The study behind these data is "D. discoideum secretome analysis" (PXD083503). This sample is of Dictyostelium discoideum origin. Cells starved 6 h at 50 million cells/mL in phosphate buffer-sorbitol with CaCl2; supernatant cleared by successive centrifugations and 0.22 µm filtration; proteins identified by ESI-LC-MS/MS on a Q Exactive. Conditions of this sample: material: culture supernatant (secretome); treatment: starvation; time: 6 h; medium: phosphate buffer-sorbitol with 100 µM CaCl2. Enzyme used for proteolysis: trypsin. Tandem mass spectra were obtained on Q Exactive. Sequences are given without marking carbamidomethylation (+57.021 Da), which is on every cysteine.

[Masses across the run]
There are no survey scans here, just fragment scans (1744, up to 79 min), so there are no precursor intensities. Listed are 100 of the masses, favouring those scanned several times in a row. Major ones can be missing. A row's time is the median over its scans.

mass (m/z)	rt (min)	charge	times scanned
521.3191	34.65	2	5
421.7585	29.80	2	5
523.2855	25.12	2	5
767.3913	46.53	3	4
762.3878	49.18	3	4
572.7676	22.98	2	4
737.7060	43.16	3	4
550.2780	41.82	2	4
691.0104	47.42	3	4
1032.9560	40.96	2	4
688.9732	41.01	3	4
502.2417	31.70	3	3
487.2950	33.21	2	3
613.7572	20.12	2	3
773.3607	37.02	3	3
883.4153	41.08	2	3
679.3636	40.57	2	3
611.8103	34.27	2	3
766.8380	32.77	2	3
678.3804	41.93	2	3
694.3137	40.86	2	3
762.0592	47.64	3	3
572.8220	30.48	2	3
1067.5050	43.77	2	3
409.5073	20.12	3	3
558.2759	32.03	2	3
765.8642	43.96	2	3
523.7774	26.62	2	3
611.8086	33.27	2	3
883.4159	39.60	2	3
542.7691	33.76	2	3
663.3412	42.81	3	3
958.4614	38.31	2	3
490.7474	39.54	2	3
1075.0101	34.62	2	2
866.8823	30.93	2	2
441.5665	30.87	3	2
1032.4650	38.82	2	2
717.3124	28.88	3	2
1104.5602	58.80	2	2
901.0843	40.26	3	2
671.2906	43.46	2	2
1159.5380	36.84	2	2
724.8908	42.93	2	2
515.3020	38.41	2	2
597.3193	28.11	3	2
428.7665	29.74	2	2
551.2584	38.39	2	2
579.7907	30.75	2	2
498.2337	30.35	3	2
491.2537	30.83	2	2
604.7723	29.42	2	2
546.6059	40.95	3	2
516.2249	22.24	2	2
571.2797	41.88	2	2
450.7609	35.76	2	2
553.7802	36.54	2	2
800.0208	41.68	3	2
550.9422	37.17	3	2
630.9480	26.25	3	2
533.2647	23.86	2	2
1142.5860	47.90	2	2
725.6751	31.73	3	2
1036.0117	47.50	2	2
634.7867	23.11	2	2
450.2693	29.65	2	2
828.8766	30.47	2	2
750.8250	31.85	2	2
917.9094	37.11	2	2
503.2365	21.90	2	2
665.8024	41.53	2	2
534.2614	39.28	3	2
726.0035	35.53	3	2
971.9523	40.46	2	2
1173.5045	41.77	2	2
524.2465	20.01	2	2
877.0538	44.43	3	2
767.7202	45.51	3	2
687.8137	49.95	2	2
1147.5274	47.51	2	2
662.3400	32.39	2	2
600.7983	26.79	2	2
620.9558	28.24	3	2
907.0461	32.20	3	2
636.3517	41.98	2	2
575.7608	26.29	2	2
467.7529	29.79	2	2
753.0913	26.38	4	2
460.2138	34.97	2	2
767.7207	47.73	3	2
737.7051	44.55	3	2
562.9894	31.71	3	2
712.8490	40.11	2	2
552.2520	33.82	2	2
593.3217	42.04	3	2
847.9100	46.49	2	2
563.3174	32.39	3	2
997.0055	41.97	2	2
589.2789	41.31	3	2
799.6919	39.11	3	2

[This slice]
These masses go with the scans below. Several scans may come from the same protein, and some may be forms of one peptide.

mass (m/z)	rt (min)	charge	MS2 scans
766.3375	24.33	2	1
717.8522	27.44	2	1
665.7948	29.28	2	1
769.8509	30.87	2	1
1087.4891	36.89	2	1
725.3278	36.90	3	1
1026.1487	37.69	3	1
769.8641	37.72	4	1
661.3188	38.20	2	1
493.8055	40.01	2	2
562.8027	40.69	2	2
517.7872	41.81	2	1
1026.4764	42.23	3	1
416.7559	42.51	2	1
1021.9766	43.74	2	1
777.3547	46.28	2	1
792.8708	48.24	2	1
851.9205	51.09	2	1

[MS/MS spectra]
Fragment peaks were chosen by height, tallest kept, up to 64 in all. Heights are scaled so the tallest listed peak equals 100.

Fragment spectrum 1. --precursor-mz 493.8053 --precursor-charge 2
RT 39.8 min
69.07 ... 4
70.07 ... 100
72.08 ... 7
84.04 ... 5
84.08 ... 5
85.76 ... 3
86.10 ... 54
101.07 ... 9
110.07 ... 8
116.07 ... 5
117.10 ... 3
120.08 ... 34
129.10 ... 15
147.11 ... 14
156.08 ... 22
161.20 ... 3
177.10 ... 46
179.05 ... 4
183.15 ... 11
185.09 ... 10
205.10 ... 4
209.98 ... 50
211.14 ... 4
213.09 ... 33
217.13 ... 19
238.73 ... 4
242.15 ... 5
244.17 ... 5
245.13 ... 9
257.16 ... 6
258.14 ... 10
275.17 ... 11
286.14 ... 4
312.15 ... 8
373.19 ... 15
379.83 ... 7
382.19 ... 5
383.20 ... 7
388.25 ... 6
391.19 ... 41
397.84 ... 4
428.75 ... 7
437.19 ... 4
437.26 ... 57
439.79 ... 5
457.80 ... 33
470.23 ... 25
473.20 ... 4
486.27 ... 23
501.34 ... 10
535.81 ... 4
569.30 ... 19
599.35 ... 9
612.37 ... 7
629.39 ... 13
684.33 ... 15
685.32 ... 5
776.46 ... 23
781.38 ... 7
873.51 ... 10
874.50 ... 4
First choice: IPFQLIQK
Estimated probability: 99%
Not ruled out: n/a
Source protein: Carbohydrate-binding domain-containing protein (DDB_G0291324, Q54EU8)
Fragment annotation: y1 (147.11), y2 (275.17), y3 (388.25), y4 (501.34), y5 (629.39), y6 (776.46), y7 (873.51), y7^2 (437.26), b2 (211.14), b4 (486.27), b5 (599.35), y1-H2O (129.10), y2-H2O (257.16), y2-NH3 (258.14), y5-NH3 (612.37), y7-NH3^2 (428.75), a2 (183.15), int PF-CO (217.13), int QL (242.15), int PF (245.13), imm. P (70.07), imm. Q-NH3 (84.04), imm. K-NH3 (84.08), imm. L/I (86.10), imm. Q (101.07), imm. F (120.08)

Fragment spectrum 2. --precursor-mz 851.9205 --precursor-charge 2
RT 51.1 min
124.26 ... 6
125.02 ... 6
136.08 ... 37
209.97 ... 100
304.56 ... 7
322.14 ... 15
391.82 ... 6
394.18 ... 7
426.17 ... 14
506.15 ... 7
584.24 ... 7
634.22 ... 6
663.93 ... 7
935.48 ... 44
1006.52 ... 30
First choice: SAYFDIAPSDLTQFK
Estimated probability: 90%
Not ruled out: n/a
Source protein: Carbohydrate-binding domain-containing protein (DDB_G0282255, Q54SS3)
Fragment annotation: y8 (935.48), y9 (1006.52), b3 (322.14), b5 (584.24), int YFD (426.17), imm. Y (136.08)

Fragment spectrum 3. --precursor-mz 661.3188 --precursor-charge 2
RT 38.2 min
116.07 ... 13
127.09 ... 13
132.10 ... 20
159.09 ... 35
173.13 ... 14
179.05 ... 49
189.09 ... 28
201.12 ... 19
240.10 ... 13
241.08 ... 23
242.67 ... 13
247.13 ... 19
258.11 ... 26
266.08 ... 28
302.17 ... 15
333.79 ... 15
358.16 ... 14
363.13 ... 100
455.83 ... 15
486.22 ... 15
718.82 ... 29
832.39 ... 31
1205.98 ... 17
First choice: STSLTPITGTPSC
Estimated probability: 90%
Not ruled out: n/a
Source protein: Carbohydrate-binding domain-containing protein (DDB_G0282255, Q54SS3)
Fragment annotation: y1 (179.05), y2 (266.08), y3 (363.13), y8 (832.39), b2 (189.09), b3-H2O (258.11), int SL-CO (173.13), int SL (201.12), int TSL (302.17)

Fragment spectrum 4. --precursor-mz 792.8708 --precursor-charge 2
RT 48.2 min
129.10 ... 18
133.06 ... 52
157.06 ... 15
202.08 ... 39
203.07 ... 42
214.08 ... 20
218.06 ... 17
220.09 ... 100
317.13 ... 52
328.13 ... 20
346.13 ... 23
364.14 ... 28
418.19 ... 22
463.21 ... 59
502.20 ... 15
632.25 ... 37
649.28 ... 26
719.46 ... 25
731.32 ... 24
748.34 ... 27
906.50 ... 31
First choice: CGVANFVSSSIVGSSN
Estimated probability: 99%
Not ruled out: n/a
Source protein: Cysteine protease (DDB_G0291191, Q54F16)
Fragment annotation: y1 (133.06), y2 (220.09), y4 (364.14), y5 (463.21), b2 (218.06), b3 (317.13), b5 (502.20), b6 (649.28), b7 (748.34), y2-H2O (202.08), y2-NH3 (203.07), y4-H2O (346.13), b6-NH3 (632.25), b7-NH3 (731.32)

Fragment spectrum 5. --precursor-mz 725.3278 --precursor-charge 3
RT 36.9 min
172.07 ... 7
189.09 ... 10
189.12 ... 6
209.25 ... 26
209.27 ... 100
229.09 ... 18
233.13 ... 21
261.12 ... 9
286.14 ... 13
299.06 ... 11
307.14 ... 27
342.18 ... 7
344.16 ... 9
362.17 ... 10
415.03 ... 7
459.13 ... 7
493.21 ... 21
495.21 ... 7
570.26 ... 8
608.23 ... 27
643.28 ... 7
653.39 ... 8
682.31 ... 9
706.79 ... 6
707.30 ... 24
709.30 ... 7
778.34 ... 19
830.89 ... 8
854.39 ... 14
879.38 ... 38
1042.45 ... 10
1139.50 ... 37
First choice: NGGIQTEATYPYTAVDGECK
Estimated probability: 99%
Not ruled out: n/a
Source protein: Cysteine protease (DDB_G0291191, Q54F16)
Fragment annotation: y2 (307.14), y4 (493.21), y5 (608.23), y6 (707.30), y7 (778.34), y8 (879.38), y9 (1042.45), y10 (1139.50), y10^2 (570.26), b2 (172.07), b3 (229.09), b4 (342.18), y11-NH3^2 (643.28), b7-H2O (682.31), b9-H2O (854.39), int YP-CO (233.13), int YP (261.12), int AVD (286.14), int TYP-H2O (344.16), int TYP (362.17)

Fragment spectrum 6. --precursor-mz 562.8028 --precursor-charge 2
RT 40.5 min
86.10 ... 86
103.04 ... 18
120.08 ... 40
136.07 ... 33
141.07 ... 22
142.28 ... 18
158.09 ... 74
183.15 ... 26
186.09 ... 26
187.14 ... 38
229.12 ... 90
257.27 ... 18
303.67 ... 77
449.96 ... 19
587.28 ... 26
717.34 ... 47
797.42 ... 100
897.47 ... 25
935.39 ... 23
First choice: IDVPLYNYK
Estimated probability: 90%
Not ruled out: n/a
Source protein: Carbohydrate-binding domain-containing protein (DDB_G0291324, Q54EU8)
Fragment annotation: y4 (587.28), y6 (797.42), b2 (229.12), imm. L/I (86.10), imm. Y (136.07)

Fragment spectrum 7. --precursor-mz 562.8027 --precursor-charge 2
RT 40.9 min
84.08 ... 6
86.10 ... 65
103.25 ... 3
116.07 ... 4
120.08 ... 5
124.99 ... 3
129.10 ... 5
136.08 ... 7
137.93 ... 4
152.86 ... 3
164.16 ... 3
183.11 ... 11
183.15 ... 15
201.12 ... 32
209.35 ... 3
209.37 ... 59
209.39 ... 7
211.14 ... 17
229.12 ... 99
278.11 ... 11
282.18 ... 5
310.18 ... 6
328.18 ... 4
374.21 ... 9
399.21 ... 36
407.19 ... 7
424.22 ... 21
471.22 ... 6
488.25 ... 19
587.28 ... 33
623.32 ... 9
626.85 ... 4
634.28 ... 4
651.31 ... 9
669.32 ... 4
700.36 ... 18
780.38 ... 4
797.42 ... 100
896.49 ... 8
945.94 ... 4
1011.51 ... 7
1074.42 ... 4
Same precursor as scan 6 and at about the same time. The peaks in common include that scan's b2, y4 and y6.
First choice: IDVPLYNYK
Estimated probability: 99%
Not ruled out: n/a
Source protein: Carbohydrate-binding domain-containing protein (DDB_G0291324, Q54EU8)
Fragment annotation: y2 (310.18), y3 (424.22), y4 (587.28), y5 (700.36), y6 (797.42), y6^2 (399.21), y7 (896.49), y8 (1011.51), b2 (229.12), b3 (328.18), y1-H2O (129.10), y3-NH3 (407.19), y6-NH3 (780.38), a2 (201.12), int PL-CO (183.15), int PL (211.14), int YN (278.11), int PLY (374.21), int PLYN (488.25), int PLYNY (651.31), imm. K-NH3 (84.08), imm. L/I (86.10), imm. Y (136.08)

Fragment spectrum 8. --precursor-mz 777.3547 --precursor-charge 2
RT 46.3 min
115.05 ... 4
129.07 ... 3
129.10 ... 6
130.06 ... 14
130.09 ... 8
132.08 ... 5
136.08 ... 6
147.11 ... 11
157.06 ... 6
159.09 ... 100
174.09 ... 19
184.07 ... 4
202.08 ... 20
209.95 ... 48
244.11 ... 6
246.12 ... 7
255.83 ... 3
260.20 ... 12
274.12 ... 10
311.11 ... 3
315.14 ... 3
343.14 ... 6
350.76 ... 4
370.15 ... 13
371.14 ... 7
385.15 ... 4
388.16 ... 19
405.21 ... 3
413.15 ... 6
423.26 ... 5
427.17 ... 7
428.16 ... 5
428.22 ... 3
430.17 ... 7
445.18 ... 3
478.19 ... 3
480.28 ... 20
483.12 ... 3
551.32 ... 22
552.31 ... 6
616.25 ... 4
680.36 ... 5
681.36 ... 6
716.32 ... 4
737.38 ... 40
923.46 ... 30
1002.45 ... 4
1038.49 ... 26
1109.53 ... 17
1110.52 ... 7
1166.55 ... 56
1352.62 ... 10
First choice: NSWGADWGEAGYLK
Estimated probability: 99%
Not ruled out: n/a
Source protein: Cysteine protease (DDB_G0291191, Q54F16)
Fragment annotation: y1 (147.11), y2 (260.20), y3 (423.26), y4 (480.28), y5 (551.32), y6 (680.36), y7 (737.38), y8 (923.46), y9 (1038.49), y10 (1109.53), y11 (1166.55), y12 (1352.62), b2 (202.08), b3 (388.16), b4 (445.18), y1-H2O (129.10), y1-NH3 (130.09), b2-H2O (184.07), b3-H2O (370.15), b3-NH3 (371.14), b4-H2O (427.17), b4-NH3 (428.16), a2 (174.09), int GA (129.07), int WG (244.11), int SW-CO (246.12), int SW (274.12), int WGA (315.14), int AGYL (405.21), int WGAD (430.17), imm. Y (136.08), imm. W (159.09)

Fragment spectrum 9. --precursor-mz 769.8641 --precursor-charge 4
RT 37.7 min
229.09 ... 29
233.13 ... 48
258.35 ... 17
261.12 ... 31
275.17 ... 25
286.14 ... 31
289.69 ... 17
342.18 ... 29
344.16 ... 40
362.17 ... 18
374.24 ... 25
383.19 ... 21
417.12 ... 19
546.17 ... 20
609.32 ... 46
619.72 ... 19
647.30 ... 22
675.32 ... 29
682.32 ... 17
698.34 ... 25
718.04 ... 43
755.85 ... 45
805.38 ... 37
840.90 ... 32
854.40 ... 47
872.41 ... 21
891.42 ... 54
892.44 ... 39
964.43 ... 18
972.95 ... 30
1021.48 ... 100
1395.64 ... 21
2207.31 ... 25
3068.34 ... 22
Relative to scan 5, this peptide measures about 902.47 Da heavier. Shared peaks include scan 5's b3 and b4. Shifted by that mass, divided by the ion's charge: scan 5's y10^2 to 1021.48 (y19^2 here).
First choice: NGGIQTEATYPYTAVDGECKFNSAQVGAK
Estimated probability: 90%
Not ruled out: n/a
Source protein: Cysteine protease (DDB_G0291191, Q54F16)
Fragment annotation: y3 (275.17), y4 (374.24), y13^2 (698.34), y14^2 (755.85), y15^2 (805.38), y16^2 (840.90), y17^2 (891.42), y18^2 (972.95), y19^2 (1021.48), b3 (229.09), b4 (342.18), b9 (872.41), b9-H2O (854.40), int YP-CO (233.13), int YP (261.12), int AVD (286.14), int TYP-H2O (344.16), int TYP (362.17), int PYTAVD (647.30)

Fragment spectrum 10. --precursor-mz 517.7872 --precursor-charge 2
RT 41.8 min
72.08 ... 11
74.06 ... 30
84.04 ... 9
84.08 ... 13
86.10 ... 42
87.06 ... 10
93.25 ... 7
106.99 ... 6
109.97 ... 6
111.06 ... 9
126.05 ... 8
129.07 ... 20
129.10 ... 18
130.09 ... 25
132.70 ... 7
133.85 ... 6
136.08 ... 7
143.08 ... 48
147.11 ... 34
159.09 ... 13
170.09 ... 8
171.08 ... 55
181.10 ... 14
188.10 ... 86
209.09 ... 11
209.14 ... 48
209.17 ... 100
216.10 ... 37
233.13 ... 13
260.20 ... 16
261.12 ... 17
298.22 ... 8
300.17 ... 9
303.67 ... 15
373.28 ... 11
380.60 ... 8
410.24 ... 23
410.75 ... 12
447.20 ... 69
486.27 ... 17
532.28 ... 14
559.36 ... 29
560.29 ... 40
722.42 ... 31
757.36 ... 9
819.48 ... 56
First choice: NTPYWIIK
Estimated probability: 99%
Not ruled out: n/a
Source protein: Cysteine protease (DDB_G0291191, Q54F16)
Fragment annotation: y1 (147.11), y2 (260.20), y3 (373.28), y4 (559.36), y5 (722.42), y6 (819.48), y6^2 (410.24), b2 (216.10), y1-H2O (129.10), y1-NH3 (130.09), b6-H2O (757.36), a1 (87.06), a2 (188.10), int PYW (447.20), int PYWI (560.29), imm. T (74.06), imm. K-NH3 (84.08), imm. L/I (86.10), imm. Y (136.08), imm. W (159.09)

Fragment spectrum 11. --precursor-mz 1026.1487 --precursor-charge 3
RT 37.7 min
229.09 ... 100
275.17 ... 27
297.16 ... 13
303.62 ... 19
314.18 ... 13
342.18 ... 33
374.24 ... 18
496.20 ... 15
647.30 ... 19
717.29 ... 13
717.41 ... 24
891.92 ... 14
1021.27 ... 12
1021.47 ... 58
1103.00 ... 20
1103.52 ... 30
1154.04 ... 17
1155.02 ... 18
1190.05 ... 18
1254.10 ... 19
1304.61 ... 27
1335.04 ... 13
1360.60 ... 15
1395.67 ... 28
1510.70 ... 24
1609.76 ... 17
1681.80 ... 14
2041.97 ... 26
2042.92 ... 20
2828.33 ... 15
The same neutral mass as scan 9, in a different charge state and at about the same time. The peaks in common include that scan's b3, b4, y3, y4 and y19^2.
First choice: NGGIQTEATYPYTAVDGECKFNSAQVGAK
Estimated probability: 90%
Not ruled out: n/a
Source protein: Cysteine protease (DDB_G0291191, Q54F16)
Fragment annotation: y3 (275.17), y4 (374.24), y13 (1395.67), y14 (1510.70), y15 (1609.76), y19 (2041.97), y19^2 (1021.47), y20^2 (1103.00), b3 (229.09), b4 (342.18), a4 (314.18), int PYTAVD (647.30)

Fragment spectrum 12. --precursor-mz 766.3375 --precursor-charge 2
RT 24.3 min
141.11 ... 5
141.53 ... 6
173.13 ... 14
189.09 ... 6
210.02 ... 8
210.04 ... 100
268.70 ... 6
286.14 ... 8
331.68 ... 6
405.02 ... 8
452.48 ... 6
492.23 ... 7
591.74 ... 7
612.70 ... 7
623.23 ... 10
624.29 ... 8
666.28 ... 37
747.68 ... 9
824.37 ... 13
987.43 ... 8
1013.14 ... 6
First choice: SLPSCYSASSSNSGK
Estimated probability: 90%
Not ruled out: n/a
Source protein: Transmembrane protein (DDB_G0293066, Q54CB7)
Fragment annotation: y5 (492.23), y9 (824.37), y10 (987.43), y13^2 (666.28), a2 (173.13)

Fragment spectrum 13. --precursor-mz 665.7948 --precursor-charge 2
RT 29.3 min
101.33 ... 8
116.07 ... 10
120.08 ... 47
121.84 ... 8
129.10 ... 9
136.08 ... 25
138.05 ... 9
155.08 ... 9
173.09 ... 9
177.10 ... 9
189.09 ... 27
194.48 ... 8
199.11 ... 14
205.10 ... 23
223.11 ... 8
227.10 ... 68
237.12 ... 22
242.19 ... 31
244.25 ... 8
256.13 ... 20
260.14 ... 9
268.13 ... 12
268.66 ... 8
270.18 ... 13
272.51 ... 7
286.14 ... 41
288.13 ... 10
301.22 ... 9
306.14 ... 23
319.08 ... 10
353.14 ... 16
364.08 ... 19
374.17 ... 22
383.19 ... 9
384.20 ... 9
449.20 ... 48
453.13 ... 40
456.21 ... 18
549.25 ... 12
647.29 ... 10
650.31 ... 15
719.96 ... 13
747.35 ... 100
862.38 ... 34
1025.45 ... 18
First choice: FGTYDPTSGEEK
Estimated probability: 99%
Not ruled out: n/a
Source protein: Transmembrane protein (DDB_G0293066, Q54CB7)
Fragment annotation: y5 (549.25), y6 (650.31), y7 (747.35), y8 (862.38), y9 (1025.45), b2 (205.10), b3 (306.14), y1-H2O (129.10), b3-H2O (288.13), a2 (177.10), int PTS-H2O (268.13), int PTS (286.14), imm. F (120.08), imm. Y (136.08)

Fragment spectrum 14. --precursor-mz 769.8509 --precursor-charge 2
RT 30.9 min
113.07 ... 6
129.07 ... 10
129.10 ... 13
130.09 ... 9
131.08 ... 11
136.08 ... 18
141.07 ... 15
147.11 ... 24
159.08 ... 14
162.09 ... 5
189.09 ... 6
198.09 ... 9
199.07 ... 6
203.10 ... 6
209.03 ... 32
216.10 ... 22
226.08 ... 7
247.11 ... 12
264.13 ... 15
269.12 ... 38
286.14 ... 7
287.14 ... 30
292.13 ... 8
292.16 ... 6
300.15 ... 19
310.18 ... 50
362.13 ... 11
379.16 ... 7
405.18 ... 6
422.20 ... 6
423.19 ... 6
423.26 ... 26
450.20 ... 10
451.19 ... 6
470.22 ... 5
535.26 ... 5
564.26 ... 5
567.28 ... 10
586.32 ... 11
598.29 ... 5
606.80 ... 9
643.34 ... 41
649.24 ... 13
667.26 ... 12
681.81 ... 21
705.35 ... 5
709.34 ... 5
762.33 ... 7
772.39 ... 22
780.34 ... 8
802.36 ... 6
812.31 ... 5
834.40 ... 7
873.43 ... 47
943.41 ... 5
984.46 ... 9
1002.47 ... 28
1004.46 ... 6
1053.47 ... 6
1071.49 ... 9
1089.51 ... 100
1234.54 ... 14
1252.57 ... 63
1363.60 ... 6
First choice: ASQYSETEGYIYK
Estimated probability: 99%
Not ruled out: n/a
Source protein: Carbohydrate-binding domain-containing protein (DDB_G0291324, Q54EU8)
Fragment annotation: y1 (147.11), y2 (310.18), y3 (423.26), y4 (586.32), y5 (643.34), y6 (772.39), y7 (873.43), y8 (1002.47), y9 (1089.51), y10 (1252.57), b2 (159.08), b3 (287.14), b4 (450.20), y1-H2O (129.10), y1-NH3 (130.09), y2-H2O (292.16), y8-H2O (984.46), y9-H2O (1071.49), y11-NH3 (1363.60), y11-H2O^2 (681.81), b2-H2O (141.07), b3-H2O (269.12), b6-NH3 (649.24), a2 (131.08), a4 (422.20), int SQ-H2O (198.09), int SQ (216.10), int QY-CO (264.13), int QY (292.13), int SQY (379.16), int TEGY (451.19), imm. Y (136.08)

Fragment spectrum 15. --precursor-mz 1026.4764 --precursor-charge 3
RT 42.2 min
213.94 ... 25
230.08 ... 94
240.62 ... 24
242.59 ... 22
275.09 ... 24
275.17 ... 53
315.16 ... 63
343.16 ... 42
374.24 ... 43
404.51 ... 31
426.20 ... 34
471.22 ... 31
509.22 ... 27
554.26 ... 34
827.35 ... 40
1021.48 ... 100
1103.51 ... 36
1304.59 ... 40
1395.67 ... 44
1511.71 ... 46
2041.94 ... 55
Relative to scan 9, this peptide measures about 0.98 Da heavier. The peaks in common include that scan's y3, y4 and y19^2. Shifted by that mass: that scan's b3 to 230.08, b4 to 343.16.
First choice: N[+0.9840]GGIQTEATYPYTAVDGECKFNSAQVGAK
Estimated probability: 85%
Not ruled out: other, 15%
Source protein: Cysteine protease (DDB_G0291191, Q54F16)
Fragment annotation: y3 (275.17), y4 (374.24), y13 (1395.67), y19^2 (1021.48), b3 (230.08), b4 (343.16), b5 (471.22), b6-H2O (554.26), a4 (315.16)

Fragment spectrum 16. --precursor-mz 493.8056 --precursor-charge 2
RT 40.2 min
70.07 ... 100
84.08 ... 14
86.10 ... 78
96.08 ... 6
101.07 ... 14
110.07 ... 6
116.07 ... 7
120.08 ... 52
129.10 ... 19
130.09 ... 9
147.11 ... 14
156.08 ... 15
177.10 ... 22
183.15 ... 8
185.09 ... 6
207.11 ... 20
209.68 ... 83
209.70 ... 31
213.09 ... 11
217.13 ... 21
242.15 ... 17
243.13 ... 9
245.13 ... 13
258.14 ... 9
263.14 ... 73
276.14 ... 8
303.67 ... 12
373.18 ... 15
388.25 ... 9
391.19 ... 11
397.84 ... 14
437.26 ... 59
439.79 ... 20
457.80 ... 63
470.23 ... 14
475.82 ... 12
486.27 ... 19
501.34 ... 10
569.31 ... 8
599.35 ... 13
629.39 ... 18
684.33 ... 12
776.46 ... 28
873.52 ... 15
The same precursor as scan 1 and at about the same time. The peaks in common include that scan's b5, y1, y3, y4, y5, y6, y7 and y7^2.
First choice: IPFQLIQK
Estimated probability: 99%
Not ruled out: n/a
Source protein: Carbohydrate-binding domain-containing protein (DDB_G0291324, Q54EU8)
Fragment annotation: y1 (147.11), y3 (388.25), y4 (501.34), y5 (629.39), y6 (776.46), y7 (873.52), y7^2 (437.26), b4 (486.27), b5 (599.35), y1-H2O (129.10), y1-NH3 (130.09), y2-NH3 (258.14), a2 (183.15), int PF-CO (217.13), int QL (242.15), int PF (245.13), int PFQ (373.18), imm. P (70.07), imm. K-NH3 (84.08), imm. L/I (86.10), imm. Q (101.07), imm. F (120.08)

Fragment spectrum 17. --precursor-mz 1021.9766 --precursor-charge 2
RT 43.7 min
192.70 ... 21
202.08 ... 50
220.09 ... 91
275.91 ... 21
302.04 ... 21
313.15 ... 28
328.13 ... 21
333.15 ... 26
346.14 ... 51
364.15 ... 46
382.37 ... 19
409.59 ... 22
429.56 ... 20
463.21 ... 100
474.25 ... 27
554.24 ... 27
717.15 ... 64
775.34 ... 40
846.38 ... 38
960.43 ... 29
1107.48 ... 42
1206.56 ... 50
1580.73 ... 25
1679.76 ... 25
Against scan 4, the neutral mass is about 458.21 Da heavier. Recurring here: scan 4's y2, y4 and y5. Moved by the same mass: that scan's b3 to 775.34 (b7 here), b5 to 960.43 (b9 here), b6 to 1107.48 (b10 here), b7 to 1206.56 (b11 here).
First choice: NTDKCGVANFVSSSIVGSSN
Estimated probability: 90%
Not ruled out: n/a
Source protein: Cysteine protease (DDB_G0291191, Q54F16)
Fragment annotation: y2 (220.09), y4 (364.15), y5 (463.21), b7 (775.34), b8 (846.38), b9 (960.43), b10 (1107.48), b10^2 (554.24), b11 (1206.56), b15 (1580.73), y2-H2O (202.08), y4-H2O (346.14), int ANF (333.15)

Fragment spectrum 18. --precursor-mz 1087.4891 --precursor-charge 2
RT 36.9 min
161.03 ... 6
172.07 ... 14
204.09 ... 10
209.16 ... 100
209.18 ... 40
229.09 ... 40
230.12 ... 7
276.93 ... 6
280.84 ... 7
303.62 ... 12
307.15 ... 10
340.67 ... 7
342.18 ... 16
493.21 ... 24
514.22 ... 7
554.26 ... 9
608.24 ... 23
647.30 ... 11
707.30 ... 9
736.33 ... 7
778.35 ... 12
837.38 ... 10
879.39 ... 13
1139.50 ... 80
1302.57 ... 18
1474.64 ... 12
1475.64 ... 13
The same neutral mass as scan 5, at another charge and at about the same time. Shared peaks include that scan's b4, y2, y4, y5, y6, y7, y8 and y10.
First choice: NGGIQTEATYPYTAVDGECK
Estimated probability: 99%
Not ruled out: n/a
Source protein: Cysteine protease (DDB_G0291191, Q54F16)
Fragment annotation: y2 (307.15), y4 (493.21), y5 (608.24), y6 (707.30), y7 (778.35), y8 (879.39), y10 (1139.50), y11 (1302.57), y13 (1474.64), b2 (172.07), b3 (229.09), b4 (342.18), b6-NH3 (554.26), int QT (230.12), int PYTAVD (647.30), y13+i (1475.64)

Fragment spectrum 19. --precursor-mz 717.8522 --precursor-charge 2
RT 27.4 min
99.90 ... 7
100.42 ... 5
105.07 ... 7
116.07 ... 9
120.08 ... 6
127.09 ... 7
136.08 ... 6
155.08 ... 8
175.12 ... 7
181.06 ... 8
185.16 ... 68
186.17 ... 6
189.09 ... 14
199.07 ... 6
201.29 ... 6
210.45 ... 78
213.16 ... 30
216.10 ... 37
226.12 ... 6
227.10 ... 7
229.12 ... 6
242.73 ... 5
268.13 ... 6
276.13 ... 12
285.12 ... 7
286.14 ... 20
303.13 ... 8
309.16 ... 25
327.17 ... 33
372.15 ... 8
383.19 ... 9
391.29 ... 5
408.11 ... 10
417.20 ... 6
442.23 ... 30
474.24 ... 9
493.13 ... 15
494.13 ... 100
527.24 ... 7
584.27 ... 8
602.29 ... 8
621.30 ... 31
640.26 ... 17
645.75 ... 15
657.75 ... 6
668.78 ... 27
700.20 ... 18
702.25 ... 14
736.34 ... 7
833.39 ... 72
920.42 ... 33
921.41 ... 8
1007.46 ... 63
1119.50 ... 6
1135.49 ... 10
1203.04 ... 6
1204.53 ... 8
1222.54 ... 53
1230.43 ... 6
First choice: VISQSSPDFNNAR
Estimated probability: 99%
Not ruled out: n/a
Source protein: FAD-binding PCMH-type domain-containing protein (DDB_G0269892, Q55CU9)
Fragment annotation: y1 (175.12), y4 (474.24), y5 (621.30), y6 (736.34), y7 (833.39), y7^2 (417.20), y8 (920.42), y9 (1007.46), y10 (1135.49), y11 (1222.54), b2 (213.16), y11-H2O (1204.53), a2 (185.16), int SQS-H2O (285.12), int SQS (303.13), imm. F (120.08), a2+i (186.17)

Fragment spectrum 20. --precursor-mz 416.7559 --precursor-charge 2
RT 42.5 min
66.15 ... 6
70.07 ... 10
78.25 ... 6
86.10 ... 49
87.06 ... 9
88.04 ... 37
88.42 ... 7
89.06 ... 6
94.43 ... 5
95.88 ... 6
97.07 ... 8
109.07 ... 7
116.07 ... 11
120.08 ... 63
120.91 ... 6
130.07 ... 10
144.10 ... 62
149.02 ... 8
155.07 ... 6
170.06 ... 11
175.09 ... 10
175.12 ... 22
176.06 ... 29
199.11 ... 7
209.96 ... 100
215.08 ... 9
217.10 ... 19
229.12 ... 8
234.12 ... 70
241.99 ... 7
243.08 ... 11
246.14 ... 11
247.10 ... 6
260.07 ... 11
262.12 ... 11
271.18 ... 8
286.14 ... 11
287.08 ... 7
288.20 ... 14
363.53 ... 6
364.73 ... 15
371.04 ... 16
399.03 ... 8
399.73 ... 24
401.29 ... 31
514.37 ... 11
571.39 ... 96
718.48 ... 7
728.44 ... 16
First choice: NFGLLIR
Estimated probability: 98%
Not ruled out: n/a
Source protein: Transmembrane protein (DDB_G0293066, Q54CB7)
Fragment annotation: y1 (175.12), y2 (288.20), y3 (401.29), y4 (514.37), y5 (571.39), b2 (262.12), y2-NH3 (271.18), a1 (87.06), a2 (234.12), imm. L/I (86.10), imm. F (120.08)

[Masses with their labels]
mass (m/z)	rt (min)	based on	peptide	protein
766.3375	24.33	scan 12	SLPSCYSASSSNSGK	Transmembrane protein (Q54CB7)
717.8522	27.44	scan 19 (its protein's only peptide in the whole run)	VISQSSPDFNNAR	FAD-binding PCMH-type domain-containing protein (Q55CU9) (rests on one peptide)
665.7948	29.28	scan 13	FGTYDPTSGEEK	Transmembrane protein (Q54CB7)
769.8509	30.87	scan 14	ASQYSETEGYIYK	Carbohydrate-binding domain-containing protein (Q54EU8)
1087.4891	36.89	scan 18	NGGIQTEATYPYTAVDGECK	Cysteine protease (Q54F16)
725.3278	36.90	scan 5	NGGIQTEATYPYTAVDGECK	Cysteine protease (Q54F16)
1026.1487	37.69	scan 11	NGGIQTEATYPYTAVDGECKFNSAQVGAK	Cysteine protease (Q54F16)
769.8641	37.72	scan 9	NGGIQTEATYPYTAVDGECKFNSAQVGAK	Cysteine protease (Q54F16)
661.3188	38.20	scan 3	STSLTPITGTPSC	Carbohydrate-binding domain-containing protein (Q54SS3)
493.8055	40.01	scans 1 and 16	IPFQLIQK	Carbohydrate-binding domain-containing protein (Q54EU8)
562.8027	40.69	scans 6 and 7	IDVPLYNYK	Carbohydrate-binding domain-containing protein (Q54EU8)
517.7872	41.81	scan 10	NTPYWIIK	Cysteine protease (Q54F16)
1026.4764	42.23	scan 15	N[+0.9840]GGIQTEATYPYTAVDGECKFNSAQVGAK	Cysteine protease (Q54F16)
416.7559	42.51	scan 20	NFGLLIR	Transmembrane protein (Q54CB7)
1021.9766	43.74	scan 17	NTDKCGVANFVSSSIVGSSN	Cysteine protease (Q54F16)
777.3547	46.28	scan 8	NSWGADWGEAGYLK	Cysteine protease (Q54F16)
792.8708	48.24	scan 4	CGVANFVSSSIVGSSN	Cysteine protease (Q54F16)
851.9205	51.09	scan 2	SAYFDIAPSDLTQFK	Carbohydrate-binding domain-containing protein (Q54SS3)

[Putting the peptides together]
- Scans 1, 6, 7, 14 and 16: 3 peptides of Carbohydrate-binding domain-containing protein (DDB_G0291324, Q54EU8). These scans cover residues 171-191 and 197-205 of its 232 residues.
- Scans 2 and 3: 2 peptides of Carbohydrate-binding domain-containing protein (DDB_G0282255, Q54SS3). These scans cover residues 28-42 and 371-383 of its 383 residues.
- Scans 4, 5, 8, 9, 10, 11, 15, 17 and 18: 6 peptides of Cysteine protease (DDB_G0291191, Q54F16). These scans cover residues 212-240, 308-329 and 333-352 of its 352 residues.
- Scans 12, 13 and 20: 3 peptides of Transmembrane protein (DDB_G0293066, Q54CB7). These scans cover residues 839-872 of its 955 residues.